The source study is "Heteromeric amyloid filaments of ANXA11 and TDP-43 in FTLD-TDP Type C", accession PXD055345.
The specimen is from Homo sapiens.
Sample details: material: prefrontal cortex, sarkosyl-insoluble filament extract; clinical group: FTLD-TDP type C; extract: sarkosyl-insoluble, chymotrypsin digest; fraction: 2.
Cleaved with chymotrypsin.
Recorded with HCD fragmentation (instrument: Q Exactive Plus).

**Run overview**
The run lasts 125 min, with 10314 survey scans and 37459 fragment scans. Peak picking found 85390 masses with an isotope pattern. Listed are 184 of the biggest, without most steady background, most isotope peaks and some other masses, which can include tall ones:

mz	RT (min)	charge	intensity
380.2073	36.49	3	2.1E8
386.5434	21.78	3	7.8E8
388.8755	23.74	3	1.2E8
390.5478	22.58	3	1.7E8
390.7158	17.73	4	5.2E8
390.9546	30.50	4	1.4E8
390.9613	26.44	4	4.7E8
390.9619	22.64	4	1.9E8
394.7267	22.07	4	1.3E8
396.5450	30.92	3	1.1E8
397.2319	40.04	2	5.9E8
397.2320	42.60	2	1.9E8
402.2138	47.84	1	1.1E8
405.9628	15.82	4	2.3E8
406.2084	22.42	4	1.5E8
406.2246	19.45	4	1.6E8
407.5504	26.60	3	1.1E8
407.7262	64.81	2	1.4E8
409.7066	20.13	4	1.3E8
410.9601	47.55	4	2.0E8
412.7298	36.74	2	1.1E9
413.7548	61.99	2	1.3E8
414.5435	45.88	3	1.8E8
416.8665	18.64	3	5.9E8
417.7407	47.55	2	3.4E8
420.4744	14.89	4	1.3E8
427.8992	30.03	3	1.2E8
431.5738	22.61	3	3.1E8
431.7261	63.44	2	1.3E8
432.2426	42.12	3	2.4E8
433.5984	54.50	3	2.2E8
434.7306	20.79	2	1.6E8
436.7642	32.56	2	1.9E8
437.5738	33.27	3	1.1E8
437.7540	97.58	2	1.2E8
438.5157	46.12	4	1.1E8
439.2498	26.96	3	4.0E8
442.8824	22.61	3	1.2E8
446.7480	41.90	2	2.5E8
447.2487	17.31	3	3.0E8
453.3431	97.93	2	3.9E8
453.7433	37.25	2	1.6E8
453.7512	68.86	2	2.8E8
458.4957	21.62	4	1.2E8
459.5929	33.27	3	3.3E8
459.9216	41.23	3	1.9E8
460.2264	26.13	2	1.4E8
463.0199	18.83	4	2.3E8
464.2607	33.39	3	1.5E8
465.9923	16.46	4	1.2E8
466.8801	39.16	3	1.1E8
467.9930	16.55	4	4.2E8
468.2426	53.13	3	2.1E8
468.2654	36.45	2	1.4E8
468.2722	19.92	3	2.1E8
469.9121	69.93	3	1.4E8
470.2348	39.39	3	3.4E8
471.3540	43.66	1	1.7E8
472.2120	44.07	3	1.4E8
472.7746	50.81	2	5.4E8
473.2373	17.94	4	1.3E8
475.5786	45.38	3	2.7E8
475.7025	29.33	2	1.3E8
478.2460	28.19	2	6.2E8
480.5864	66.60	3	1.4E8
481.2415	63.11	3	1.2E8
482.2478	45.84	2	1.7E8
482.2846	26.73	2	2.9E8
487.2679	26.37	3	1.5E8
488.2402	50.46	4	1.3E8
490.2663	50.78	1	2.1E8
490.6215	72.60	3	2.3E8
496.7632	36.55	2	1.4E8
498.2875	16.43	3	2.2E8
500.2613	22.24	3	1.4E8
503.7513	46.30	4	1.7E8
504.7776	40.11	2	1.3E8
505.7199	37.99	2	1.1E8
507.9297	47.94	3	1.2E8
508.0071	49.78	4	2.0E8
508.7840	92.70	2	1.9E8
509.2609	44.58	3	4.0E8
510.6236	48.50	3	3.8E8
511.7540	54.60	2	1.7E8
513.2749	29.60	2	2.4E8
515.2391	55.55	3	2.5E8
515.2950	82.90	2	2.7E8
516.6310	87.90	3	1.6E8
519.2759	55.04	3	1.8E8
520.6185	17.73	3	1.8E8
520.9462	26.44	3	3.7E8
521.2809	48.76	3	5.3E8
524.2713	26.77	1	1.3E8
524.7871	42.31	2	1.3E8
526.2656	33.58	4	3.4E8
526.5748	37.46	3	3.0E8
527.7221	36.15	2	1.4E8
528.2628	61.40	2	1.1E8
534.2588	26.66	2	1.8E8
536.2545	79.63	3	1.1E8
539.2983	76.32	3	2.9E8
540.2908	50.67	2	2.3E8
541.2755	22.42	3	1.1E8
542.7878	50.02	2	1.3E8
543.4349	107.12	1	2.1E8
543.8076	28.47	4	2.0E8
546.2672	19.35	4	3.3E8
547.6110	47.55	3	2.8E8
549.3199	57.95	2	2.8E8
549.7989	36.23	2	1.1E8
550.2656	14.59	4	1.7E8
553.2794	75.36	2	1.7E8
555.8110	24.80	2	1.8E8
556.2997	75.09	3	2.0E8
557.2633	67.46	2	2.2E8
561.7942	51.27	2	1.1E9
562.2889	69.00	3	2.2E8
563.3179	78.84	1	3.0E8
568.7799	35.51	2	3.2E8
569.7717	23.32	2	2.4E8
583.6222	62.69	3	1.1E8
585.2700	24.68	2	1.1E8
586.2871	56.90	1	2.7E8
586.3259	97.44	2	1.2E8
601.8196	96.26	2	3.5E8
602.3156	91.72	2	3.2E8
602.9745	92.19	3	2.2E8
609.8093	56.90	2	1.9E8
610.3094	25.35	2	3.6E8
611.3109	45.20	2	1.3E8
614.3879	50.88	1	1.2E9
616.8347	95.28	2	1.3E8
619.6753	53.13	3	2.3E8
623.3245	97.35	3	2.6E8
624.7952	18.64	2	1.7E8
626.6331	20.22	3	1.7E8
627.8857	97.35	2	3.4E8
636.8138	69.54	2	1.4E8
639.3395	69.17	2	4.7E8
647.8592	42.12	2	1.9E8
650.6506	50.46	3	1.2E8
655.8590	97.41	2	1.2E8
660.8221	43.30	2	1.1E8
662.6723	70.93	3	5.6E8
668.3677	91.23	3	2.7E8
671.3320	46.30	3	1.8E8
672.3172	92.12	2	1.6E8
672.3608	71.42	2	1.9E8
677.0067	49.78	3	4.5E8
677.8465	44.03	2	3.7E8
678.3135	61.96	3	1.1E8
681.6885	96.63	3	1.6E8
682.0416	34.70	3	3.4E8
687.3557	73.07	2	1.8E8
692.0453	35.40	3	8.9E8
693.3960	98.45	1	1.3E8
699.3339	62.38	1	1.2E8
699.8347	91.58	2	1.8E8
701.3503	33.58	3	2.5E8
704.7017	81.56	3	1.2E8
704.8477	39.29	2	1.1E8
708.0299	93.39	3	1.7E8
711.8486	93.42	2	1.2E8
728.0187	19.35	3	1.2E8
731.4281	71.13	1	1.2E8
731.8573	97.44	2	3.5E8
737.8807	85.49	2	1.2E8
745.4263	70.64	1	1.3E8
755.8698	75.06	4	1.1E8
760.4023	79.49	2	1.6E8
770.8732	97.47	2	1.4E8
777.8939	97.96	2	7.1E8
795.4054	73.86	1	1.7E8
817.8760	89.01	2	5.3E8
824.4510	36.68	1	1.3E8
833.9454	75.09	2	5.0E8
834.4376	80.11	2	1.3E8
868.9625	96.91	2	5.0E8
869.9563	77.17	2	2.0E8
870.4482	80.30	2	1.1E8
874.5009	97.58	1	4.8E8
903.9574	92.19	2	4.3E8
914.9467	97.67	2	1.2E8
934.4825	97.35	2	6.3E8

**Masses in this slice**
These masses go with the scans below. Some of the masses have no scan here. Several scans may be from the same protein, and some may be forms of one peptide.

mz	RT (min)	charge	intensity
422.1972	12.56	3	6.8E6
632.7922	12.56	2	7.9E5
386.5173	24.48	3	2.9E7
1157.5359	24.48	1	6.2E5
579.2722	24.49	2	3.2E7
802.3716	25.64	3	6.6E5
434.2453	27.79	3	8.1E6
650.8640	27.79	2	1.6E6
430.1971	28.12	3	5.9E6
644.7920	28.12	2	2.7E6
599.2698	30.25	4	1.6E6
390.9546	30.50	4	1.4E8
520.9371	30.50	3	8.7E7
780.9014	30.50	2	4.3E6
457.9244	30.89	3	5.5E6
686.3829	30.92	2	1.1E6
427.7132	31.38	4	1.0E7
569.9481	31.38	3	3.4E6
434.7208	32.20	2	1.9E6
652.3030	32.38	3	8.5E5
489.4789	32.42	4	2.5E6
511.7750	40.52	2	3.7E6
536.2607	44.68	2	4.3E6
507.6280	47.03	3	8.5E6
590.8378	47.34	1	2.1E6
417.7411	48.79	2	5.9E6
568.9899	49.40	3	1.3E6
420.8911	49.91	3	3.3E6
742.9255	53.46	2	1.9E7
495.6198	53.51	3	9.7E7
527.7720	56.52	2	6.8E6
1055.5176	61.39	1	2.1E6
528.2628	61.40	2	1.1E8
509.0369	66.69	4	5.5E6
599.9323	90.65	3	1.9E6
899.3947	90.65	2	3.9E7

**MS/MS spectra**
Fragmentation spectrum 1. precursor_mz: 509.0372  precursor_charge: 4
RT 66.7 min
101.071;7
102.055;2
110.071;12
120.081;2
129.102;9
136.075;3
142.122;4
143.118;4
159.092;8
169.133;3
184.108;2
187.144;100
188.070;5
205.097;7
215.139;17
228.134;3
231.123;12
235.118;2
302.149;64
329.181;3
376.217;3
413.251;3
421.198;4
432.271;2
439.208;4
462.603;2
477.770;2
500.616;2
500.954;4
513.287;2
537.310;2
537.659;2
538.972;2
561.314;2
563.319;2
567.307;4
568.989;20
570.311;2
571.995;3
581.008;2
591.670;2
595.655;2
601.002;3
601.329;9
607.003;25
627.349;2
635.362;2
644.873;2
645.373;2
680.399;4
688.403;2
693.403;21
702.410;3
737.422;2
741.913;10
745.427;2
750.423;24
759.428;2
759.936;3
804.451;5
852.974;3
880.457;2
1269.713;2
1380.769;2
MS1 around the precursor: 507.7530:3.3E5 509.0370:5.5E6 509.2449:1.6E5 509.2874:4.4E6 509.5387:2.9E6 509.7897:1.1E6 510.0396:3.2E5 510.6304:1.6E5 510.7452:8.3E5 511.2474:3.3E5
Sequence: TINPSKRITAAEALKHPW (50%) / TINPAKRITASEALKHPW (50%)
The evidence is split between these peptides.
Source protein: Calcium/calmodulin-dependent protein kinase type II subunit alpha (CAMK2A, Q9UQM7), if the peptide is right
Explained peaks (top candidate): 102.055 (E immonium); 110.071 (H immonium); 159.092 (W immonium); 187.144 (a2); 205.097 (y1); 215.139 (b2); 228.134 (IN internal); 235.118 (HP internal); 302.149 (y2); 329.181 (b3); 376.217 (y6^2); 421.198 (y3-H2O); 439.208 (y3); 567.307 (y4); 568.989 (y15^3); 607.003 (y16^3); 804.451 (y14^2); 852.974 (y15^2)

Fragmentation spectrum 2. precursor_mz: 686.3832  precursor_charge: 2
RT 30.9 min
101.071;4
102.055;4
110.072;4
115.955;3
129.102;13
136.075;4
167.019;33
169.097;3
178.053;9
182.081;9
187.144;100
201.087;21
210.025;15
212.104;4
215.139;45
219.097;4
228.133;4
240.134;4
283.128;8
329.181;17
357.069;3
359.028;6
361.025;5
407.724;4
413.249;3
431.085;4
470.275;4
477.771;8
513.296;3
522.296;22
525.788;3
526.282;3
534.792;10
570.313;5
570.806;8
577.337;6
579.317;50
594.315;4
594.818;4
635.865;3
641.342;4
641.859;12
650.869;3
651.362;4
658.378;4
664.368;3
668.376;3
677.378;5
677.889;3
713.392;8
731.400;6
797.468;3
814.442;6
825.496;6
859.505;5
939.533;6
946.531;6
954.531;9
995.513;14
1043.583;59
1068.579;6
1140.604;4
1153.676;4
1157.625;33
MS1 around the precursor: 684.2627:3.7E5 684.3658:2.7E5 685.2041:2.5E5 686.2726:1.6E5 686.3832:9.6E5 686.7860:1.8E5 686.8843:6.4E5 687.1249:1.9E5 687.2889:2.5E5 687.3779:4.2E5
Sequence: TINPSKRITAAEA (98%)
Source protein: Calcium/calmodulin-dependent protein kinase type II subunit alpha (CAMK2A, Q9UQM7)
Explained peaks: 102.055 (E immonium); 187.144 (a2); 201.087 (y2-H2O); 212.104 (NP internal); 215.139 (b2); 219.097 (y2); 228.133 (IN internal); 329.181 (b3); 522.296 (y10^2); 570.313 (y11-H2O^2); 570.806 (y11-NH3^2); 577.337 (b11^2); 579.317 (y11^2); 635.865 (y12^2); 641.859 (b12^2); 677.378 (precursor-H2O^2); 713.392 (y7-H2O); 731.400 (y7); 797.468 (b7); 859.505 (y8); 946.531 (y9); 1043.583 (y10); 1140.604 (y11-NH3); 1153.676 (b11); 1157.625 (y11)

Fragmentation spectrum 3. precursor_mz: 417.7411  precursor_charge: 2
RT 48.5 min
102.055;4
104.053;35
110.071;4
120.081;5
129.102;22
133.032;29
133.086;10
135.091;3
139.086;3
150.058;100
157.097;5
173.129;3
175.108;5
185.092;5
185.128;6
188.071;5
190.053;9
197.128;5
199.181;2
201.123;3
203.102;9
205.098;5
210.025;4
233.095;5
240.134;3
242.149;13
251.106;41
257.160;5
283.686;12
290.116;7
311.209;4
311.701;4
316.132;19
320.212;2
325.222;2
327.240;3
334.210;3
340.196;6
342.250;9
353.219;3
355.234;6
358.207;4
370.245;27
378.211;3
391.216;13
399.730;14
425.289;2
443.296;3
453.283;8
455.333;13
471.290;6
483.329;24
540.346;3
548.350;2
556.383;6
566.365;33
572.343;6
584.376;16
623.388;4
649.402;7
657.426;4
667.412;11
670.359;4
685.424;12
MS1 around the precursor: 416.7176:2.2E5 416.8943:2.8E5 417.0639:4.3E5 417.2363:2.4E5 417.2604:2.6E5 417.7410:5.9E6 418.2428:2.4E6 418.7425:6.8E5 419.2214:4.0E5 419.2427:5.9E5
Sequence: KGAILTTM (99%)
Source protein: Calcium/calmodulin-dependent protein kinase type II subunit alpha (CAMK2A, Q9UQM7) (or a close relative)
Explained peaks: 104.053 (M immonium); 150.058 (y1); 175.108 (TT-CO internal); 185.092 (TT-H2O internal); 185.128 (AI internal); 203.102 (TT internal); 233.095 (y2-H2O); 240.134 (b3-NH3); 242.149 (GAI internal); 251.106 (y2); 257.160 (b3); 283.686 (b6-H2O^2); 334.210 (b7-H2O^2); 342.250 (a4); 353.219 (b4-NH3); 355.234 (GAIL internal); 370.245 (b4); 455.333 (a5); 483.329 (b5); 556.383 (a6); 566.365 (b6-H2O); 584.376 (b6); 657.426 (a7); 667.412 (b7-H2O); 685.424 (b7)

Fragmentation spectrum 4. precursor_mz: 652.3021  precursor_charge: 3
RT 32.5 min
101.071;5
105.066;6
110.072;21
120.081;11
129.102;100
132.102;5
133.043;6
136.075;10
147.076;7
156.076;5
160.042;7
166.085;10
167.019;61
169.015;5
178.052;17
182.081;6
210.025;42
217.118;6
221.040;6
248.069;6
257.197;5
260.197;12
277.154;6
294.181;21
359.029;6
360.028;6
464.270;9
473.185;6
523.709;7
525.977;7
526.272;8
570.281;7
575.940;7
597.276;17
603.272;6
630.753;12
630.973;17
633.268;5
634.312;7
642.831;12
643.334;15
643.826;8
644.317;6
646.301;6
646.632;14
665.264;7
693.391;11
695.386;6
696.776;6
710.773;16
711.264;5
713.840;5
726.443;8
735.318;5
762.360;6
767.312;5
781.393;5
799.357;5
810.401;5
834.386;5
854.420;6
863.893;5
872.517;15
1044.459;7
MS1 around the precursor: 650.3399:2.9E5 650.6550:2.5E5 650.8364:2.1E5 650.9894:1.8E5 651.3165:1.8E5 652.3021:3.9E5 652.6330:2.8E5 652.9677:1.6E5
Sequence: SC[Carbamidomethyl]M[Oxidation]HRQETVDC[Carbamidomethyl]LKKF (95%)
Source protein: Calcium/calmodulin-dependent protein kinase type II subunit alpha (CAMK2A, Q9UQM7)
Explained peaks: 101.071 (Q immonium); 110.072 (H immonium); 120.081 (F immonium); 133.043 (C(cam) immonium); 166.085 (y1); 248.069 (b2); 277.154 (y2-NH3); 294.181 (y2); 473.185 (b7^2); 523.709 (b8^2); 570.281 (y9^2); 630.753 (b10^2); 634.312 (y10^2); 646.301 (precursor-H2O^3); 646.632 (precursor-NH3^3); 695.386 (y5); 710.773 (b11^2); 767.312 (b12^2); 854.420 (y13^2)

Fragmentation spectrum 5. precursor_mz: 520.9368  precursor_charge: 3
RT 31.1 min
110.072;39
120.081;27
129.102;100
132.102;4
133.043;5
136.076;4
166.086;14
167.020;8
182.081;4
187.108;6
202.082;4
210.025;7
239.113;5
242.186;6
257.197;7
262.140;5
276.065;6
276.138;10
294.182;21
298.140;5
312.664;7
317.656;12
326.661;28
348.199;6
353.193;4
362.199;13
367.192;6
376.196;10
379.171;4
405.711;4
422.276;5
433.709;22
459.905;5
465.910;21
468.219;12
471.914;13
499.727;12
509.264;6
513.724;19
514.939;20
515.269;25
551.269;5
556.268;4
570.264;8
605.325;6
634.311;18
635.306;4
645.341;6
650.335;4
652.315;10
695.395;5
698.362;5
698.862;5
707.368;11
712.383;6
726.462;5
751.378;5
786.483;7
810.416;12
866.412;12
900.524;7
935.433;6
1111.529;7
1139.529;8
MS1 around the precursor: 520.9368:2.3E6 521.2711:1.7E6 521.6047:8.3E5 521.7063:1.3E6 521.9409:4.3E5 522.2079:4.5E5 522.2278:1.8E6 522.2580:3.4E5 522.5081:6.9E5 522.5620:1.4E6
Against scan 4, this peptide measures about 394.10 Da lighter. The peaks in common include scan 4's y1, y2 and y5. Moved by the same mass, divided by the ion's charge: that scan's b7^2 to 276.138 (b4^2 here), b8^2 to 326.661 (b5^2 here), b10^2 to 433.709 (b7^2 here), b11^2 to 513.724 (b8^2 here), b12^2 to 570.264 (b9^2 here).
Sequence: HRQETVDC[Carbamidomethyl]LKKF (99%)
Source protein: Calcium/calmodulin-dependent protein kinase type II subunit alpha (CAMK2A, Q9UQM7) (or a close relative)
Explained peaks: 110.072 (H immonium); 120.081 (F immonium); 133.043 (C(cam) immonium); 166.086 (y1); 242.186 (LK internal); 257.197 (KK internal); 276.065 (DC[Carbamidomethyl] internal); 276.138 (b4^2); 294.182 (y2); 317.656 (b5-H2O^2); 326.661 (b5^2); 348.199 (y5^2); 367.192 (b6-H2O^2); 376.196 (b6^2); 405.711 (y6^2); 422.276 (y3); 433.709 (b7^2); 513.724 (b8^2); 551.269 (b4); 570.264 (b9^2); 634.311 (b10^2); 652.315 (b5); 695.395 (y5); 698.362 (b11^2); 698.862 (b11^2 iso1); 751.378 (b6); 810.416 (y6); 866.412 (b7); 1111.529 (a9); 1139.529 (b9)

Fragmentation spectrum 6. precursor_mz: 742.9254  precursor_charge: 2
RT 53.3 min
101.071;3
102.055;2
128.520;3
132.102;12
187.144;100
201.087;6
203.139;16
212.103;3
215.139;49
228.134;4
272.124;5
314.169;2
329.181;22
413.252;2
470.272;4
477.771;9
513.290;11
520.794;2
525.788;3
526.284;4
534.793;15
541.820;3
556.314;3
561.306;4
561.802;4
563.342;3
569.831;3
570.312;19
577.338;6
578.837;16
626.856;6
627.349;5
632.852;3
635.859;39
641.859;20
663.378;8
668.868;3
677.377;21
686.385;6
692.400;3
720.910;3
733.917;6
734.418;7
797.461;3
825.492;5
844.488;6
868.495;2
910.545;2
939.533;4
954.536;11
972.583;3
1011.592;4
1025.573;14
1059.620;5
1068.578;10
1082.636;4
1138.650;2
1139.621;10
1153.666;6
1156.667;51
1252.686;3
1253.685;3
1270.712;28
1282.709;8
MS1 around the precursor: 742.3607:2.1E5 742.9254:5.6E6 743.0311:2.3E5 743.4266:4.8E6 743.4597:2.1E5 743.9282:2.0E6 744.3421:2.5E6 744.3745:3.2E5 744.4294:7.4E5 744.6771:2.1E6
Compared with scan 2, the neutral mass is about 113.08 Da heavier. Recurring here: scan 2's b2, b3, b7, b11, b11^2 and b12^2. Moved by the same mass, divided by the ion's charge: scan 2's y7 to 844.488 (y8 here), y8 to 972.583 (y9 here), y9 to 1059.620 (y10 here), y10 to 1156.667 (y11 here), y10^2 to 578.837 (y11^2 here).
Sequence: TINPSKRITAAEAL (99%)
Source protein: Calcium/calmodulin-dependent protein kinase type II subunit alpha (CAMK2A, Q9UQM7)
Explained peaks: 102.055 (E immonium); 132.102 (y1); 187.144 (a2); 201.087 (AE internal); 203.139 (y2); 212.103 (NP internal); 215.139 (b2); 228.134 (IN internal); 272.124 (AAE internal); 314.169 (y3-H2O); 329.181 (b3); 541.820 (b10^2); 569.831 (y11-H2O^2); 577.338 (b11^2); 578.837 (y11^2); 626.856 (y12-H2O^2); 627.349 (y12-NH3^2); 632.852 (b12-H2O^2); 635.859 (y12^2); 641.859 (b12^2); 668.868 (b13-NH3^2); 677.377 (b13^2); 692.400 (y13^2); 733.917 (precursor-H2O^2); 734.418 (precursor-NH3^2); 797.461 (b7); 844.488 (y8); 910.545 (b8); 972.583 (y9); 1011.592 (b9); 1059.620 (y10); 1082.636 (b10); 1138.650 (y11-H2O); 1153.666 (b11); 1156.667 (y11); 1253.685 (y12-NH3); 1270.712 (y12); 1282.709 (b12)

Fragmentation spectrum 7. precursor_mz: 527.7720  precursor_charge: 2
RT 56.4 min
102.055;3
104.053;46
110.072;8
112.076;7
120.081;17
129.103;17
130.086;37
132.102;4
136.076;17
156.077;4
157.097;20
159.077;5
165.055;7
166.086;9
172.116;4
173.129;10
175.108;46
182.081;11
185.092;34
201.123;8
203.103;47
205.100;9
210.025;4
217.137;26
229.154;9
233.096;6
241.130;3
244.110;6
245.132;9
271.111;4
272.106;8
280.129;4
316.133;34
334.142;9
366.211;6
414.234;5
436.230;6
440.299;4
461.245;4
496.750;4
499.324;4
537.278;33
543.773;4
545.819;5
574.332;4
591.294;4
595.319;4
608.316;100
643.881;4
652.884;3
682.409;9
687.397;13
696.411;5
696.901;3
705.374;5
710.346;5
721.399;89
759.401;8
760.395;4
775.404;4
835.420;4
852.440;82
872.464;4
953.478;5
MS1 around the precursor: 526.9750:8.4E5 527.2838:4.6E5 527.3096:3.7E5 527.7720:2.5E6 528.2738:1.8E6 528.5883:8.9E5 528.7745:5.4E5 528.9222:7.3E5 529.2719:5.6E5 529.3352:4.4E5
Sequence: TTMLATRNF (99%)
Source protein: Calcium/calmodulin-dependent protein kinase type II subunit alpha (CAMK2A, Q9UQM7) (or a close relative)
Explained peaks: 104.053 (M immonium); 120.081 (F immonium); 166.086 (y1); 175.108 (a2); 185.092 (b2-H2O); 203.103 (b2); 205.100 (TM-CO internal); 217.137 (ML-CO internal); 233.096 (TM internal); 245.132 (ML internal); 280.129 (y2); 316.133 (b3-H2O); 334.142 (b3); 436.230 (y3); 537.278 (y4); 591.294 (y5-NH3); 608.316 (y5); 721.399 (y6); 835.420 (y7-NH3); 852.440 (y7); 953.478 (y8)

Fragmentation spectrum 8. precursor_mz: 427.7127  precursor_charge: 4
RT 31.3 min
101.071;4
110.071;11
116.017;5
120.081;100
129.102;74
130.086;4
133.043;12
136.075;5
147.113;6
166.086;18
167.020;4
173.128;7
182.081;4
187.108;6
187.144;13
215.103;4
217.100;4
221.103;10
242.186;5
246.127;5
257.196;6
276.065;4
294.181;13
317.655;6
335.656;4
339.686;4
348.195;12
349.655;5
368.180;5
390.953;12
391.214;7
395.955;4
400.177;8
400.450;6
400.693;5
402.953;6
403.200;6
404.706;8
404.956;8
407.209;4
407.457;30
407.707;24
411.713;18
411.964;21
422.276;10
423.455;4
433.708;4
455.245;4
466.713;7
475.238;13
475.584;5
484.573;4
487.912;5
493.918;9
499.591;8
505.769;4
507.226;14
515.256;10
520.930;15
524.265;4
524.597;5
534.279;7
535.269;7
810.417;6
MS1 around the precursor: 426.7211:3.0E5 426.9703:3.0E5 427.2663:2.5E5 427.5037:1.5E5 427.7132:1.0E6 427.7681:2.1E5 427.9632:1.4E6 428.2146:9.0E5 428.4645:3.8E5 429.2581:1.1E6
Compared with scan 4, the neutral mass is about 247.06 Da lighter. Shared peaks include that scan's y1 and y2. Shifted by that mass, divided by the ion's charge: scan 4's b7^2 to 349.655 (b5^2 here), b8^2 to 400.177 (b6^2 here), b10^2 to 507.226 (b8^2 here).
Sequence: M[Oxidation]HRQETVDC[Carbamidomethyl]LKKF (98%)
Source protein: Calcium/calmodulin-dependent protein kinase type II subunit alpha (CAMK2A, Q9UQM7) (or a close relative)
Explained peaks: 101.071 (Q immonium); 110.071 (H immonium); 120.081 (F immonium); 133.043 (C(cam) immonium); 166.086 (y1); 221.103 (b3^2); 294.181 (y2); 339.686 (y5-NH3^2); 348.195 (y5^2); 349.655 (b5^2); 390.953 (y12^4); 400.177 (b6^2); 411.713 (precursor-CH4SO^4); 411.964 (precursor-CH4SO^4 iso1); 422.276 (y3); 423.455 (precursor-NH3^4); 455.245 (y7^2); 505.769 (y8^2); 507.226 (b8^2); 515.256 (RQET internal); 520.930 (y12^3); 810.417 (y6)

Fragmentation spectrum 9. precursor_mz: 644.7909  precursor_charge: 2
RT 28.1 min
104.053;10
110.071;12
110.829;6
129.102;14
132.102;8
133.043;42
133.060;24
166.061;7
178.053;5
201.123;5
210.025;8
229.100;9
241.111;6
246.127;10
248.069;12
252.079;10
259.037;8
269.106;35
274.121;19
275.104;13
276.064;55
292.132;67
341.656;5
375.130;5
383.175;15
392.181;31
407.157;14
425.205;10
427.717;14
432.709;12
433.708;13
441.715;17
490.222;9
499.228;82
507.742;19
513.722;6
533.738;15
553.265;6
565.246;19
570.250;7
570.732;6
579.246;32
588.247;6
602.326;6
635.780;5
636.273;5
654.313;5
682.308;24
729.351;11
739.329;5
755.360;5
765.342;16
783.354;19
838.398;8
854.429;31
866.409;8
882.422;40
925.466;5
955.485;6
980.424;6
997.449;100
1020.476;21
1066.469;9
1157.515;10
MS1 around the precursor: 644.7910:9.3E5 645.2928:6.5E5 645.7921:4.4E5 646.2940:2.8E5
Sequence: MHRQETVDC[Carbamidomethyl]L (99%)
Source protein: Calcium/calmodulin-dependent protein kinase type II subunit alpha (CAMK2A, Q9UQM7) (or a close relative)
Explained peaks: 104.053 (M immonium); 110.071 (H immonium); 132.102 (y1); 133.043 (C(cam) immonium); 201.123 (TV internal); 241.111 (a2); 248.069 (DC[Carbamidomethyl]-CO internal); 269.106 (b2); 274.121 (y2-H2O); 276.064 (DC[Carbamidomethyl] internal); 292.132 (y2); 341.656 (b5^2); 375.130 (VDC[Carbamidomethyl] internal); 383.175 (b6-H2O^2); 392.181 (b6^2); 407.157 (y3); 425.205 (b3); 432.709 (b7-H2O^2); 441.715 (b7^2); 490.222 (b8-H2O^2); 499.228 (b8^2); 553.265 (b4); 570.732 (b9-NH3^2); 579.246 (b9^2); 635.780 (precursor-H2O^2); 636.273 (precursor-NH3^2); 654.313 (a5); 682.308 (b5); 755.360 (a6); 765.342 (b6-H2O); 783.354 (b6); 854.429 (a7); 882.422 (b7); 980.424 (b8-NH3); 997.449 (b8); 1020.476 (y8)

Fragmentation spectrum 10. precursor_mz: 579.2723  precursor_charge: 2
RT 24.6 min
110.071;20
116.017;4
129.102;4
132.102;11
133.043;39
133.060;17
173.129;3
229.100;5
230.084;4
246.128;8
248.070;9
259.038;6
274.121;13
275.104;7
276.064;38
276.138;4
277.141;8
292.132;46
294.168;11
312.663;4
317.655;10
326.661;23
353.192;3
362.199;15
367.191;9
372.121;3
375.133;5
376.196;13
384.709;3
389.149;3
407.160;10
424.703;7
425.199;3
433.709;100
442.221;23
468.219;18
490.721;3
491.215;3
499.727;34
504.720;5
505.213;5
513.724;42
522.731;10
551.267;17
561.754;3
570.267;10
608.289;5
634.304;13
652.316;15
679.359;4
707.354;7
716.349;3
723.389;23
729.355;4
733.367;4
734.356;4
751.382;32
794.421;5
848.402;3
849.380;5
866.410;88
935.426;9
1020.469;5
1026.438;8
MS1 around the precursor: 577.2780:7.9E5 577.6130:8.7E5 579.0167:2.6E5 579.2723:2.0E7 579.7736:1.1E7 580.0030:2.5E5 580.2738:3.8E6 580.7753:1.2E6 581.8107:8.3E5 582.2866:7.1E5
Relative to scan 9, the neutral mass is about 131.04 Da lighter. Recurring here: that scan's y1, y2, y3 and y8. Moved by the same mass, divided by the ion's charge: that scan's b3 to 294.168 (b2 here), b5 to 551.267 (b4 here), b5^2 to 276.138 (b4^2 here), b6 to 652.316 (b5 here), b6^2 to 326.661 (b5^2 here).
Sequence: HRQETVDC[Carbamidomethyl]L (99%)
Source protein: Calcium/calmodulin-dependent protein kinase type II subunit alpha (CAMK2A, Q9UQM7) (or a close relative)
Explained peaks: 110.071 (H immonium); 132.102 (y1); 133.043 (C(cam) immonium); 248.070 (DC[Carbamidomethyl]-CO internal); 274.121 (y2-H2O); 276.064 (DC[Carbamidomethyl] internal); 276.138 (b4^2); 277.141 (b2-NH3); 292.132 (y2); 294.168 (b2); 317.655 (b5-H2O^2); 326.661 (b5^2); 367.191 (b6-H2O^2); 375.133 (VDC[Carbamidomethyl] internal); 376.196 (b6^2); 389.149 (y3-H2O); 407.160 (y3); 424.703 (b7-H2O^2); 425.199 (b7-NH3^2); 433.709 (b7^2); 504.720 (b8-H2O^2); 505.213 (b8-NH3^2); 513.724 (b8^2); 551.267 (b4); 570.267 (precursor-H2O^2); 634.304 (b5-H2O); 652.316 (b5); 723.389 (a6); 733.367 (b6-H2O); 734.356 (b6-NH3); 751.382 (b6); 848.402 (b7-H2O); 849.380 (b7-NH3); 866.410 (b7); 1020.469 (y8); 1026.438 (b8)

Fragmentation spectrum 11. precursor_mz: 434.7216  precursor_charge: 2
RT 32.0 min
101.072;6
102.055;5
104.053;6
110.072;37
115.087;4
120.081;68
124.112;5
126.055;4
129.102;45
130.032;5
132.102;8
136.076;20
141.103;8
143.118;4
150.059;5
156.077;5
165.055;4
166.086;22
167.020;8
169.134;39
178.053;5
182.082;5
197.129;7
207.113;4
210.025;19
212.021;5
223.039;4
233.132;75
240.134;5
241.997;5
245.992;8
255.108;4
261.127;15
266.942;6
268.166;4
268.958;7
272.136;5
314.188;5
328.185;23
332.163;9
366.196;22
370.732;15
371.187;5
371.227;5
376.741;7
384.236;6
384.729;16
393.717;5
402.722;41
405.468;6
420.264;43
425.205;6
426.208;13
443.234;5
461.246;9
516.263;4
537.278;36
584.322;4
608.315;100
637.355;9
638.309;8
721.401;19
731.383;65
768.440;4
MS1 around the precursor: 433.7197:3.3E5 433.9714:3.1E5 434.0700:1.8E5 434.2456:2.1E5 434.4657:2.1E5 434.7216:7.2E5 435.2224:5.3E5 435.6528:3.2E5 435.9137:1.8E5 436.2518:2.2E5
Relative to scan 7, the neutral mass is about 186.10 Da lighter. The peaks in common include scan 7's y1, y4, y5 and y6.
Sequence: M[Oxidation]LATRNF (98%)
Source protein: Calcium/calmodulin-dependent protein kinase type II subunit alpha (CAMK2A, Q9UQM7) (or a close relative)
Explained peaks: 104.053 (M immonium); 120.081 (F immonium); 166.086 (y1); 197.129 (b2-CH4SO); 233.132 (a2); 261.127 (b2); 268.166 (b3-CH4SO); 332.163 (b3); 402.722 (precursor-CH4SO^2); 426.208 (precursor-NH3^2); 443.234 (ATRN internal); 537.278 (y4); 608.315 (y5); 721.401 (y6)

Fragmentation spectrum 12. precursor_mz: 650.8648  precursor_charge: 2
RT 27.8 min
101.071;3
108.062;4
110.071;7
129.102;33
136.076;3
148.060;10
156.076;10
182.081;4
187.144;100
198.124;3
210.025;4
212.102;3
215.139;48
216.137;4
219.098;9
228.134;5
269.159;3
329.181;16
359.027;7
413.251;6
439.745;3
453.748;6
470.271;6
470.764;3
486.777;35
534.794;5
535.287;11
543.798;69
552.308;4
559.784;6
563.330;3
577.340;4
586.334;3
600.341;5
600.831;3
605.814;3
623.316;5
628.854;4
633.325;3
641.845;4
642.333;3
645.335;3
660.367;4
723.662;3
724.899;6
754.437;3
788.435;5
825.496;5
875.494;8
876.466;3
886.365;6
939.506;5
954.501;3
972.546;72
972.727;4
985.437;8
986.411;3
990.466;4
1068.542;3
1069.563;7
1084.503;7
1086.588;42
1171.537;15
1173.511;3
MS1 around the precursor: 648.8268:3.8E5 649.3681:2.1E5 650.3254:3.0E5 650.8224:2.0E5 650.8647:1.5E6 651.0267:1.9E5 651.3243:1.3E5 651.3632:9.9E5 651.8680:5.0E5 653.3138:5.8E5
Compared with scan 2, the neutral mass is about 71.04 Da lighter. The peaks in common include scan 2's b2, b3 and b11^2. Moved by the same mass, divided by the ion's charge: that scan's y2 to 148.060 (y1 here), y7 to 660.367 (y6 here), y9 to 875.494 (y8 here), y10 to 972.546 (y9 here), y10^2 to 486.777 (y9^2 here).
Sequence: TINPSKRITAAE (95%) / TINPAKRITASE (5%)
The evidence is split between these peptides.
Source protein: Calcium/calmodulin-dependent protein kinase type II subunit alpha (CAMK2A, Q9UQM7)
Explained peaks (top candidate): 148.060 (y1); 187.144 (a2); 212.102 (NP internal); 215.139 (b2); 219.098 (y2); 228.134 (IN internal); 329.181 (b3); 486.777 (y9^2); 534.794 (y10-H2O^2); 535.287 (y10-NH3^2); 543.798 (y10^2); 577.340 (b11^2); 600.341 (y11^2); 660.367 (y6); 875.494 (y8); 972.546 (y9); 1069.563 (y10-NH3); 1086.588 (y10)

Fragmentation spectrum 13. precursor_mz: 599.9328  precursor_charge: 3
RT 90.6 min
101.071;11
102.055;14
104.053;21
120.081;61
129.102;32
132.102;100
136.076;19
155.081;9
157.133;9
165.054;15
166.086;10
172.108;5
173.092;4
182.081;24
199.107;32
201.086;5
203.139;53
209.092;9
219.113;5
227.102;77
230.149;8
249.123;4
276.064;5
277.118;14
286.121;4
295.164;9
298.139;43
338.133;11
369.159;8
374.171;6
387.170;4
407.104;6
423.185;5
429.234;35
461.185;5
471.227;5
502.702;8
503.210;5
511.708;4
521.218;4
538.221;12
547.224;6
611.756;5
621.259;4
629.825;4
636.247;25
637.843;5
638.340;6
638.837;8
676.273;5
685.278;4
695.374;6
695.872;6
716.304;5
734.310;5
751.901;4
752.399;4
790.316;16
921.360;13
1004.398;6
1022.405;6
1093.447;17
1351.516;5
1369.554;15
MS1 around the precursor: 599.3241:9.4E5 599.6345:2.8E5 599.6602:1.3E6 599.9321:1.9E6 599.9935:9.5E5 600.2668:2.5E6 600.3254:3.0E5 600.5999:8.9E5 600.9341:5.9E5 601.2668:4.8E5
Sequence: TKMC[Carbamidomethyl]DPGMTAFEPEAL (99%)
Source protein: Calcium/calmodulin-dependent protein kinase type II subunit alpha (CAMK2A, Q9UQM7)
Explained peaks: 102.055 (E immonium); 104.053 (M immonium); 120.081 (F immonium); 132.102 (y1); 155.081 (PG internal); 173.092 (TA internal); 199.107 (EP-CO internal); 201.086 (EA internal); 203.139 (y2); 209.092 (EP-H2O internal); 219.113 (AF internal); 227.102 (EP internal); 230.149 (b2); 249.123 (FE-CO internal); 276.064 (C[Carbamidomethyl]D internal); 277.118 (FE internal); 286.121 (PGM internal); 298.139 (PEA internal); 374.171 (FEP internal); 387.170 (PGMT internal); 407.104 (MC[Carbamidomethyl]D internal); 429.234 (y4); 461.185 (b8^2); 502.702 (b9-H2O^2); 503.210 (b4-H2O); 511.708 (b9^2); 521.218 (b4); 538.221 (b10-H2O^2); 547.224 (b10^2); 611.756 (b11-H2O^2); 636.247 (b5); 676.273 (b12-H2O^2); 685.278 (b12^2); 790.316 (b7); 921.360 (b8); 1004.398 (b9-H2O); 1022.405 (b9); 1093.447 (b10); 1369.554 (b12)

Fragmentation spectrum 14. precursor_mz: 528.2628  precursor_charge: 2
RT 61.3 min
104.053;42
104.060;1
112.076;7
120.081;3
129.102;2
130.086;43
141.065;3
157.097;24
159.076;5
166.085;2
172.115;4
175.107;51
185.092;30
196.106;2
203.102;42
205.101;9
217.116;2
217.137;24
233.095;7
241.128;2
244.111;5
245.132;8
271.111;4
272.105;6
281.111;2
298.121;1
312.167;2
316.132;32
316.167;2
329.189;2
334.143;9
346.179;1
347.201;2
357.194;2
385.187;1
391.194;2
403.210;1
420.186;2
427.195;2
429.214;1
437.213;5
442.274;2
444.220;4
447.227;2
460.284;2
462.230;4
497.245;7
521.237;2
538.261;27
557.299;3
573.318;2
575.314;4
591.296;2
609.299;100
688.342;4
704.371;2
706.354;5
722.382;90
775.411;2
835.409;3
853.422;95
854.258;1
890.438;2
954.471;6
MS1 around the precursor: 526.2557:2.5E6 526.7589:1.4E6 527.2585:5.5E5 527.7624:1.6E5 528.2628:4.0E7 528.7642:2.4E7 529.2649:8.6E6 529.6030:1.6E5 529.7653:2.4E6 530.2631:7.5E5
Compared with scan 7, this peptide measures about 0.98 Da heavier. The peaks in common include that scan's b2, b3 and y1. Moved by the same mass: scan 7's y2 to 281.111, y3 to 437.213, y4 to 538.261, y5 to 609.299, y6 to 722.382.
Sequence: TTMLATRN[Deamidated]F (99%)
Source protein: Calcium/calmodulin-dependent protein kinase type II subunit alpha (CAMK2A, Q9UQM7) (or a close relative)
Explained peaks: 104.053 (M immonium); 120.081 (F immonium); 166.085 (y1); 175.107 (a2); 185.092 (b2-H2O); 203.102 (b2); 205.101 (TM-CO internal); 217.137 (ML-CO internal); 233.095 (TM internal); 245.132 (ML internal); 281.111 (y2); 316.132 (b3-H2O); 316.167 (MLA internal); 334.143 (b3); 346.179 (TML internal); 420.186 (y3-NH3); 429.214 (b4-H2O); 437.213 (y3); 442.274 (LATR internal); 444.220 (ATRN[Deamidated] internal); 447.227 (b4); 521.237 (y4-NH3); 538.261 (y4); 609.299 (y5); 704.371 (y6-H2O); 722.382 (y6); 775.411 (b7); 835.409 (y7-H2O); 853.422 (y7); 890.438 (b8); 954.471 (y8)

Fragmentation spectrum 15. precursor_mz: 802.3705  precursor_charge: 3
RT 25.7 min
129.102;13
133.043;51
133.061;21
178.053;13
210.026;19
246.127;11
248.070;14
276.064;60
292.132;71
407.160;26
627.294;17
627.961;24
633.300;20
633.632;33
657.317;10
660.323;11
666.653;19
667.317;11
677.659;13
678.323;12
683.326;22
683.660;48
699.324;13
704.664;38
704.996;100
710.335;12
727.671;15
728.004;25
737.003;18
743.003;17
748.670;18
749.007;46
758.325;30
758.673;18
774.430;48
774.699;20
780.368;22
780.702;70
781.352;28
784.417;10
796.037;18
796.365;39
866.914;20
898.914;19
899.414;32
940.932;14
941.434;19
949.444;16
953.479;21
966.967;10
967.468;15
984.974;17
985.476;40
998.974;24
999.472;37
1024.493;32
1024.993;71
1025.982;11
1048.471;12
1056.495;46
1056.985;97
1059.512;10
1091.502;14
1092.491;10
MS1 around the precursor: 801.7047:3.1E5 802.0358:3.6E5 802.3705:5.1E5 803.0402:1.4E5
Sequence: ISHRSTVASC[Carbamidomethyl]M[Oxidation]HRQETVDC[Carbamidomethyl]L as its M+2 isotope (60%) / something unlisted (40%)
Source protein: Calcium/calmodulin-dependent protein kinase type II subunit alpha (CAMK2A, Q9UQM7), if the peptide is right
Explained peaks: 133.043 (C(cam) immonium); 292.132 (y2); 407.160 (y3); 780.368 (precursor-CH4SO^3); 780.702 (precursor-CH4SO^3 iso1); 796.037 (precursor-NH3^3); 796.365 (precursor-NH3^3 iso1); 898.914 (b15^2); 899.414 (b15^2 iso1); 940.932 (b16-NH3^2); 941.434 (b16-NH3^2 iso1); 949.444 (b16^2); 998.974 (b17^2); 999.472 (b17^2 iso1); 1056.495 (b18^2)

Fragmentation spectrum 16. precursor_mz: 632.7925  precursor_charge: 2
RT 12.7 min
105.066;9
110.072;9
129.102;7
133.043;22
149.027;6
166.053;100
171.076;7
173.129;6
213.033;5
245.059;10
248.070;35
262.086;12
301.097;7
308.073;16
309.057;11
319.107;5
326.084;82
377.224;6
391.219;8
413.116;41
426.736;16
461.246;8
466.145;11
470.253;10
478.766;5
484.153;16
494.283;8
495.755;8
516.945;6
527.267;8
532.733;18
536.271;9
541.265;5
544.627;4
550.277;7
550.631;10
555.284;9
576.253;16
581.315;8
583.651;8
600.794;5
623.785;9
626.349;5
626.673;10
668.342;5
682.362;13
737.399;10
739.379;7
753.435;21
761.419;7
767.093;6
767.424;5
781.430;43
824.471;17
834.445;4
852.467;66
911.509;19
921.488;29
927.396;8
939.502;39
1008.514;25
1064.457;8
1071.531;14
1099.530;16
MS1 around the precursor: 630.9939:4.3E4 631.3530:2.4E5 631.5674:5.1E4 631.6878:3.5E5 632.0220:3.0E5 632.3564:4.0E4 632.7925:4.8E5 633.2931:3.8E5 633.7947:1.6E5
Sequence: ISHRSTVASC[Carbamidomethyl]M[Oxidation] (99%)
Source protein: Calcium/calmodulin-dependent protein kinase type II subunit alpha (CAMK2A, Q9UQM7)
Explained peaks: 110.072 (H immonium); 133.043 (C(cam) immonium); 166.053 (y1); 173.129 (a2); 248.070 (SC[Carbamidomethyl] internal); 262.086 (y2-CH4SO); 301.097 (ASC[Carbamidomethyl]-H2O internal); 308.073 (y2-H2O); 319.107 (ASC[Carbamidomethyl] internal); 326.084 (y2); 391.219 (b7^2); 413.116 (y3); 426.736 (b8^2); 461.246 (b9-H2O^2); 466.145 (y4-H2O); 470.253 (b9^2); 484.153 (y4); 494.283 (b4); 532.733 (y9^2); 541.265 (b10-H2O^2); 576.253 (y10^2); 581.315 (b5); 600.794 (precursor-CH4SO^2); 623.785 (precursor-H2O^2); 682.362 (b6); 753.435 (a7); 781.430 (b7); 824.471 (a8); 852.467 (b8); 911.509 (a9); 921.488 (b9-H2O); 927.396 (y8); 939.502 (b9); 1064.457 (y9); 1071.531 (a10); 1099.530 (b10)

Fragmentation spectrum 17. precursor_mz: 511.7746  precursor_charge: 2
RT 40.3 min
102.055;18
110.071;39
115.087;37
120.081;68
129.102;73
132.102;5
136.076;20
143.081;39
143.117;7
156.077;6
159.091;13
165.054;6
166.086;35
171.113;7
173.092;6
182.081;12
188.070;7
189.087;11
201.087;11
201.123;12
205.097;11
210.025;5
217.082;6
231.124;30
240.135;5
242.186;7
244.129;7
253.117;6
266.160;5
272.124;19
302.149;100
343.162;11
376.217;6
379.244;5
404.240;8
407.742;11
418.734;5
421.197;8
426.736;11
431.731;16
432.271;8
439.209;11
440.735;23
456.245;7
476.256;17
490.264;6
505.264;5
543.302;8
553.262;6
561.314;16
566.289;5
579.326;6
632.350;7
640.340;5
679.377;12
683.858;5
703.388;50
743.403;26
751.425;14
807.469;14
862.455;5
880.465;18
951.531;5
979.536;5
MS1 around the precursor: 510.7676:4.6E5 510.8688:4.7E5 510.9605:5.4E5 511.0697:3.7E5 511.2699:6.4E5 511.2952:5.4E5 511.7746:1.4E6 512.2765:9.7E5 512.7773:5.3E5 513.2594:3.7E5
Sequence: AAEALKHPW (99%)
Source protein: Calcium/calmodulin-dependent protein kinase type II subunit alpha (CAMK2A, Q9UQM7)
Explained peaks: 102.055 (E immonium); 110.071 (H immonium); 115.087 (a2); 143.081 (b2); 159.091 (W immonium); 173.092 (AE-CO internal); 201.087 (AE internal); 205.097 (y1); 242.186 (LK internal); 244.129 (a3); 266.160 (KH internal); 272.124 (b3); 302.149 (y2); 343.162 (b4); 376.217 (y6^2); 379.244 (LKH internal); 421.197 (y3-H2O); 431.731 (y7-H2O^2); 439.209 (y3); 440.735 (y7^2); 456.245 (b5); 476.256 (y8^2); 703.388 (b7-H2O); 751.425 (y6); 862.455 (y7-H2O); 880.465 (y7)

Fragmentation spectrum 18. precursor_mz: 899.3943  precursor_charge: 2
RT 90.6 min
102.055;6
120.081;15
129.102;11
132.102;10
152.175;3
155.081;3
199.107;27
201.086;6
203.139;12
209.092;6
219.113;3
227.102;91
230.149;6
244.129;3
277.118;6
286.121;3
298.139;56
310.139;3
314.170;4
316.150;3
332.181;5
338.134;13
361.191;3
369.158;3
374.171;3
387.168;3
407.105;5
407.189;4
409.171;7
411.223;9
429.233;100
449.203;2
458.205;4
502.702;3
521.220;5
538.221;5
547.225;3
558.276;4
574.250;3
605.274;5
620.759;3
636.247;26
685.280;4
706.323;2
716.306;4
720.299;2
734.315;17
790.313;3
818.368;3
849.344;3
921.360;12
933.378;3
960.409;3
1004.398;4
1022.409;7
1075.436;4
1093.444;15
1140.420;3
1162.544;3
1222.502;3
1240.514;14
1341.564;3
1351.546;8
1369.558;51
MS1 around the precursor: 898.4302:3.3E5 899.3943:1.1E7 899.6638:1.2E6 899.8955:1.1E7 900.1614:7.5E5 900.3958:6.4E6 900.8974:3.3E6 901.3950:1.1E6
Same neutral mass as scan 13, at another charge and at about the same time. Shared peaks include that scan's b9, b10, b10^2, b12, b12^2, y1, y2 and y4.
Sequence: TKMC[Carbamidomethyl]DPGMTAFEPEAL (99%)
Source protein: Calcium/calmodulin-dependent protein kinase type II subunit alpha (CAMK2A, Q9UQM7)
Explained peaks: 102.055 (E immonium); 120.081 (F immonium); 132.102 (y1); 155.081 (PG internal); 199.107 (EP-CO internal); 201.086 (EA internal); 203.139 (y2); 209.092 (EP-H2O internal); 219.113 (AF internal); 227.102 (EP internal); 230.149 (b2); 277.118 (FE internal); 286.121 (PGM internal); 298.139 (PEA internal); 314.170 (y3-H2O); 332.181 (y3); 361.191 (b3); 374.171 (FEP internal); 387.168 (PGMT internal); 407.105 (MC[Carbamidomethyl]D internal); 411.223 (y4-H2O); 429.233 (y4); 449.203 (TAFE internal); 458.205 (PGMTA internal); 502.702 (b9-H2O^2); 521.220 (b4); 538.221 (b10-H2O^2); 547.225 (b10^2); 558.276 (y5); 605.274 (PGMTAF internal); 620.759 (b11^2); 636.247 (b5); 685.280 (b12^2); 921.360 (b8); 1004.398 (b9-H2O); 1022.409 (b9); 1075.436 (b10-H2O); 1093.444 (b10); 1162.544 (y11); 1222.502 (b11-H2O); 1240.514 (b11); 1341.564 (a12); 1351.546 (b12-H2O); 1369.558 (b12)

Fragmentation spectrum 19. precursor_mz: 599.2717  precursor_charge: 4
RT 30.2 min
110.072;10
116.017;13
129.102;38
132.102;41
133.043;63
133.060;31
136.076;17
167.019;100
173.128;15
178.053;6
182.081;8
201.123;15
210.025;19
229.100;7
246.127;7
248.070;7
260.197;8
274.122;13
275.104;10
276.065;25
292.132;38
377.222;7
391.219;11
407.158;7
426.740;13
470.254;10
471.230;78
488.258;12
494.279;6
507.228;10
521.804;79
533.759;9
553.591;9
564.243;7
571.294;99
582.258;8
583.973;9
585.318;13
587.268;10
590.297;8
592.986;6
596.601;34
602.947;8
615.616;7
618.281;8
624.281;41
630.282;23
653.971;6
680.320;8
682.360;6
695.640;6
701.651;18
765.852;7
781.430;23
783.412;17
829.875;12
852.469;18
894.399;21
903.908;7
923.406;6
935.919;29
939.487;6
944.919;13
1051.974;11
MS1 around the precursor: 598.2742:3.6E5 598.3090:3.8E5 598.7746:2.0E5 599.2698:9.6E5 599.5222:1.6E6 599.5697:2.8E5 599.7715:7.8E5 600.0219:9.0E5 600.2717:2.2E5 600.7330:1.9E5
Against scan 16, the neutral mass is about 1129.49 Da heavier. Recurring here: scan 16's b4, b6, b7, b7^2, b8, b8^2, b9 and b9^2.
Sequence: ISHRSTVASC[Trioxidation]M[Oxidation]HRQETVDC[Carbamidomethyl]L (75%) / ISHRSTVASC[Trioxidation]MH[Oxidation]RQETVDC[Carbamidomethyl]L (10%) / something unlisted (15%)
The fragments leave the site open.
Source protein: Calcium/calmodulin-dependent protein kinase type II subunit alpha (CAMK2A, Q9UQM7)
Explained peaks (top candidate): 110.072 (H immonium); 132.102 (y1); 133.043 (C(cam) immonium); 173.128 (a2); 201.123 (b2); 274.122 (y2-H2O); 292.132 (y2); 391.219 (b7^2); 407.158 (y3); 426.740 (b8^2); 470.254 (b9^2); 494.279 (b4); 553.591 (b14^3); 596.601 (b15^3); 630.282 (b16^3); 682.360 (b6); 701.651 (b18^3); 765.852 (b13^2); 781.430 (b7); 829.875 (b14^2); 852.469 (b8); 894.399 (b15^2); 935.919 (b16-H2O^2); 939.487 (b9); 944.919 (b16^2); 1051.974 (b18^2)

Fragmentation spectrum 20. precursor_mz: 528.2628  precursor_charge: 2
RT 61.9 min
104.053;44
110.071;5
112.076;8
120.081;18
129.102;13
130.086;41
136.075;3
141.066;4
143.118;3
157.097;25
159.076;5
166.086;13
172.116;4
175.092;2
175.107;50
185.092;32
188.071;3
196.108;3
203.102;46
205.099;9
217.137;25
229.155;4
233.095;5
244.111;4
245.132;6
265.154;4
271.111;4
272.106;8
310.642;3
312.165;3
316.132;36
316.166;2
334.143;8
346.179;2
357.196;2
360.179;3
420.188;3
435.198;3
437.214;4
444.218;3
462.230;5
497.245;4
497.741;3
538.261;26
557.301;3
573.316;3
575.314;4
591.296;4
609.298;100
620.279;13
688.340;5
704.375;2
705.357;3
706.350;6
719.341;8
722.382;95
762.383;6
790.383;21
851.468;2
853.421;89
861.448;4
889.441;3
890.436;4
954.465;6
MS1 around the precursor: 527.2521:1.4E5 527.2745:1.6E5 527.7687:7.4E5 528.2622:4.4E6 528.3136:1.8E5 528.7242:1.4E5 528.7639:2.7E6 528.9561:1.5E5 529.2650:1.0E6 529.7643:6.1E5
The same precursor as scan 14. Recurring here: that scan's b8, y1, y3, y4, y5, y6, y7 and y8.
Sequence: TTMLATRN[Deamidated]F (99%)
Source protein: Calcium/calmodulin-dependent protein kinase type II subunit alpha (CAMK2A, Q9UQM7) (or a close relative)
Explained peaks: 104.053 (M immonium); 120.081 (F immonium); 166.086 (y1); 175.107 (a2); 185.092 (b2-H2O); 203.102 (b2); 205.099 (TM-CO internal); 217.137 (ML-CO internal); 233.095 (TM internal); 245.132 (ML internal); 316.132 (b3-H2O); 316.166 (MLA internal); 334.143 (b3); 346.179 (TML internal); 420.188 (y3-NH3); 437.214 (y3); 444.218 (ATRN[Deamidated] internal); 538.261 (y4); 609.298 (y5); 704.375 (y6-H2O); 705.357 (y6-NH3); 722.382 (y6); 853.421 (y7); 890.436 (b8); 954.465 (y8)

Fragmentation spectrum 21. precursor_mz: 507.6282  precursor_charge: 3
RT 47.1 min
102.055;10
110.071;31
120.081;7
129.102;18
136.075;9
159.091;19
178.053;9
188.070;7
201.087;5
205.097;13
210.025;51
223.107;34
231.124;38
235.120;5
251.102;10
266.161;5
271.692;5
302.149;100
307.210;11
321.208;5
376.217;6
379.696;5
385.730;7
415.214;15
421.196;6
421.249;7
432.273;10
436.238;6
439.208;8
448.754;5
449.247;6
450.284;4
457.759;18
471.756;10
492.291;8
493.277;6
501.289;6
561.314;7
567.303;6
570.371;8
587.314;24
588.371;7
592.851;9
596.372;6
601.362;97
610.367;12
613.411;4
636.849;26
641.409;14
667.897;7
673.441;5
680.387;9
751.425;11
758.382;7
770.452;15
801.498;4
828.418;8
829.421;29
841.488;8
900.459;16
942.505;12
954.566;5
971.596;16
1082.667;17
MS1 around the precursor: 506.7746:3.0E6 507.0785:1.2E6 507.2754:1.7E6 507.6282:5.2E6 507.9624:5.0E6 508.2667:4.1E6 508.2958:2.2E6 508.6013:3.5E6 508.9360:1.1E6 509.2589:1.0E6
Compared with scan 17, the neutral mass is about 498.33 Da heavier. Recurring here: scan 17's y1, y2, y3, y6 and y6^2. Moved by the same mass: that scan's b2 to 641.409 (b6 here), b3 to 770.452 (b7 here), b4 to 841.488 (b8 here), b5 to 954.566 (b9 here).
Sequence: KRITAAEALKHPW (99%)
Source protein: Calcium/calmodulin-dependent protein kinase type II subunit alpha (CAMK2A, Q9UQM7)
Explained peaks: 102.055 (E immonium); 110.071 (H immonium); 159.091 (W immonium); 201.087 (AE internal); 205.097 (y1); 235.120 (HP internal); 266.161 (KH internal); 302.149 (y2); 321.208 (b6^2); 376.217 (y6^2); 385.730 (b7^2); 421.196 (y3-H2O); 421.249 (b8^2); 439.208 (y3); 450.284 (ALKH internal); 567.303 (y4); 570.371 (b5); 601.362 (b11-H2O^2); 610.367 (b11^2); 613.411 (a6); 641.409 (b6); 680.387 (y5); 751.425 (y6); 770.452 (b7); 841.488 (b8); 954.566 (b9); 1082.667 (b10)

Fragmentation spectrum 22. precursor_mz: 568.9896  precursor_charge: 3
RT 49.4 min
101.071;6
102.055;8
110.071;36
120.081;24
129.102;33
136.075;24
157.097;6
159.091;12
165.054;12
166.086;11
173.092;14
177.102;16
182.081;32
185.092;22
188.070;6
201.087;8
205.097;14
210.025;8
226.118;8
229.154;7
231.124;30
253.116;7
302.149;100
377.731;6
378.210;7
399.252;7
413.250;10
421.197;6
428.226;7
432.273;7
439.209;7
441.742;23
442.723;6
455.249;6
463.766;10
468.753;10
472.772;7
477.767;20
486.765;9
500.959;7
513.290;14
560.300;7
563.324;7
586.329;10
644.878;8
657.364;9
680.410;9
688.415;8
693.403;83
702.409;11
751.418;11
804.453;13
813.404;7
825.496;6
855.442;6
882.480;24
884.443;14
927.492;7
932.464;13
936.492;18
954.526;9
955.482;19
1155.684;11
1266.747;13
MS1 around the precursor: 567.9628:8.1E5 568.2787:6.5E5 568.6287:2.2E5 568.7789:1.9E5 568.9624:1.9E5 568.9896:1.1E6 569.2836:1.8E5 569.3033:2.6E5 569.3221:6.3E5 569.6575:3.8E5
Compared with scan 21, the neutral mass is about 184.08 Da heavier. The peaks in common include that scan's y1, y2, y3 and y6. Shifted by that mass, divided by the ion's charge: scan 21's b6 to 825.496 (b8 here), b6^2 to 413.250 (b8^2 here), b7 to 954.526 (b9 here), b7^2 to 477.767 (b9^2 here), b8^2 to 513.290 (b10^2 here).
Sequence: PSKRITAAEALKHPW (70%) / PAKRITASEALKHPW (25%)
The evidence is split between these peptides.
Source protein: Calcium/calmodulin-dependent protein kinase type II subunit alpha (CAMK2A, Q9UQM7), if the peptide is right
Explained peaks (top candidate): 102.055 (E immonium); 110.071 (H immonium); 157.097 (b3^2); 159.091 (W immonium); 173.092 (TA internal); 185.092 (b2); 201.087 (AE internal); 205.097 (y1); 302.149 (y2); 377.731 (b7^2); 413.250 (b8^2); 421.197 (y3-H2O); 439.209 (y3); 477.767 (b9^2); 513.290 (b10^2); 693.403 (b13-H2O^2); 702.409 (b13^2); 751.418 (y6); 804.453 (y14^2); 825.496 (b8); 954.526 (b9); 1266.747 (b12)

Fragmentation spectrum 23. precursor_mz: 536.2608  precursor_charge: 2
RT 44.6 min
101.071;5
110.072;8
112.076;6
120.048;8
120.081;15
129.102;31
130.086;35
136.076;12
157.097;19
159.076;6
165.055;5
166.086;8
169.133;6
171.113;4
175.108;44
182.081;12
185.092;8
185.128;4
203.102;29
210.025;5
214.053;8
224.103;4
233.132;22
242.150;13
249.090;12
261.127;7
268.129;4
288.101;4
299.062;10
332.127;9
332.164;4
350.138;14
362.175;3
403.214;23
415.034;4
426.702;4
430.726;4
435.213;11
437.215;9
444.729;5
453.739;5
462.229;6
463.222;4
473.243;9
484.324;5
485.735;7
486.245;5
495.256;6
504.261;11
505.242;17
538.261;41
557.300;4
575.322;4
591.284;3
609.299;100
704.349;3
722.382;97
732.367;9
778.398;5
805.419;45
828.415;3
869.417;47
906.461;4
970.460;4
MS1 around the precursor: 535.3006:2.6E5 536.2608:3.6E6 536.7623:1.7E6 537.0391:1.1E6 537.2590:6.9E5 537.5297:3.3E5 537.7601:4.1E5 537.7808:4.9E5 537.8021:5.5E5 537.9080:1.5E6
Compared with scan 14, the neutral mass is about 16.00 Da heavier. Recurring here: scan 14's b2, y1, y3, y4, y5 and y6. Shifted by that mass: that scan's b3 to 350.138, b4 to 463.222, y7 to 869.417, y8 to 970.460.
Sequence: TTM[Oxidation]LATRN[Deamidated]F (99%)
Source protein: Calcium/calmodulin-dependent protein kinase type II subunit alpha (CAMK2A, Q9UQM7) (or a close relative)
Explained peaks: 120.081 (F immonium); 166.086 (y1); 175.108 (a2); 185.092 (b2-H2O); 185.128 (LA internal); 203.102 (b2); 233.132 (M[Oxidation]L-CO internal); 249.090 (TM[Oxidation] internal); 261.127 (M[Oxidation]L internal); 332.127 (b3-H2O); 332.164 (M[Oxidation]LA internal); 350.138 (b3); 362.175 (TM[Oxidation]L internal); 403.214 (y7-CH4SO^2); 426.702 (y7-NH3^2); 435.213 (y7^2); 437.215 (y3); 453.739 (y8-CH4SO^2); 463.222 (b4); 485.735 (y8^2); 504.261 (precursor-CH4SO^2); 538.261 (y4); 591.284 (y5-H2O); 609.299 (y5); 722.382 (y6); 805.419 (y7-CH4SO); 869.417 (y7); 906.461 (y8-CH4SO); 970.460 (y8)

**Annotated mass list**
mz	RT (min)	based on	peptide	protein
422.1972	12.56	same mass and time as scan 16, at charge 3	ISHRSTVASC[Carbamidomethyl]M[Oxidation]	CAMK2A
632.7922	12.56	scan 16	ISHRSTVASC[Carbamidomethyl]M[Oxidation]	CAMK2A
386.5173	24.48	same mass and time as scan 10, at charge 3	HRQETVDC[Carbamidomethyl]L	CAMK2A (or a close relative)
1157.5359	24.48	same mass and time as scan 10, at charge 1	HRQETVDC[Carbamidomethyl]L	CAMK2A (or a close relative)
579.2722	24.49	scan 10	HRQETVDC[Carbamidomethyl]L	CAMK2A (or a close relative)
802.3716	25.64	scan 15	ISHRSTVASC[Carbamidomethyl]M[Oxidation]HRQETVDC[Carbamidomethyl]L as its M+2 isotope (uncertain)	CAMK2A, if the peptide is right
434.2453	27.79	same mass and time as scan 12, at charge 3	TINPSKRITAAE	CAMK2A
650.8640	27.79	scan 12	TINPSKRITAAE	CAMK2A
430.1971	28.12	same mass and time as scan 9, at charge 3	MHRQETVDC[Carbamidomethyl]L	CAMK2A (or a close relative)
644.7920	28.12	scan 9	MHRQETVDC[Carbamidomethyl]L	CAMK2A (or a close relative)
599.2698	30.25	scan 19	ISHRSTVASC[Trioxidation]M[Oxidation]HRQETVDC[Carbamidomethyl]L (site uncertain)	CAMK2A
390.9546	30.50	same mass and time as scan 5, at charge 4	HRQETVDC[Carbamidomethyl]LKKF	CAMK2A (or a close relative)
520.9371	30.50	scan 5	HRQETVDC[Carbamidomethyl]LKKF	CAMK2A (or a close relative)
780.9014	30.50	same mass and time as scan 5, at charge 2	HRQETVDC[Carbamidomethyl]LKKF	CAMK2A (or a close relative)
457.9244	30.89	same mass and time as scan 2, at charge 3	TINPSKRITAAEA	CAMK2A
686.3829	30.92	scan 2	TINPSKRITAAEA	CAMK2A
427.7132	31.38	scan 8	M[Oxidation]HRQETVDC[Carbamidomethyl]LKKF	CAMK2A (or a close relative)
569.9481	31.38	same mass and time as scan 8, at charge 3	M[Oxidation]HRQETVDC[Carbamidomethyl]LKKF	CAMK2A (or a close relative)
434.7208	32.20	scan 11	M[Oxidation]LATRNF	CAMK2A (or a close relative)
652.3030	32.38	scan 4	SC[Carbamidomethyl]M[Oxidation]HRQETVDC[Carbamidomethyl]LKKF	CAMK2A
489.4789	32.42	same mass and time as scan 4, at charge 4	SC[Carbamidomethyl]M[Oxidation]HRQETVDC[Carbamidomethyl]LKKF	CAMK2A
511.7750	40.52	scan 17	AAEALKHPW	CAMK2A
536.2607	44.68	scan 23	TTM[Oxidation]LATRN[Deamidated]F	CAMK2A (or a close relative)
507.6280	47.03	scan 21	KRITAAEALKHPW	CAMK2A
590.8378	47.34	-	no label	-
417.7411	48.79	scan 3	KGAILTTM	CAMK2A (or a close relative)
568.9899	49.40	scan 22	PSKRITAAEALKHPW (uncertain)	CAMK2A, if the peptide is right
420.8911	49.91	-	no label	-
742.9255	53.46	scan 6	TINPSKRITAAEAL	CAMK2A
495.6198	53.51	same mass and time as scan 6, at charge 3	TINPSKRITAAEAL	CAMK2A
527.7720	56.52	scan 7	TTMLATRNF	CAMK2A (or a close relative)
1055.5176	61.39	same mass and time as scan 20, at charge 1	TTMLATRN[Deamidated]F	CAMK2A (or a close relative)
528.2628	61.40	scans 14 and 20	TTMLATRN[Deamidated]F	CAMK2A (or a close relative)
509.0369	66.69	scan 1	TINPSKRITAAEALKHPW (only a guess)	CAMK2A, if the peptide is right
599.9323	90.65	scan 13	TKMC[Carbamidomethyl]DPGMTAFEPEAL	CAMK2A
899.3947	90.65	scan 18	TKMC[Carbamidomethyl]DPGMTAFEPEAL	CAMK2A

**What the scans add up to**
- Scans 2, 3, 4, 5, 6, 7, 8, 9, 10, 11, 12, 13, 14, 16, 17, 18, 19, 20, 21 and 23: 16 peptides of Calcium/calmodulin-dependent protein kinase type II subunit alpha (CAMK2A, Q9UQM7). These scans cover residues 253-293, 300-313 and 370-385 of its 478 residues. 7 of the peptides could also come from a close relative. Scans 1, 15 and 22 may belong here too.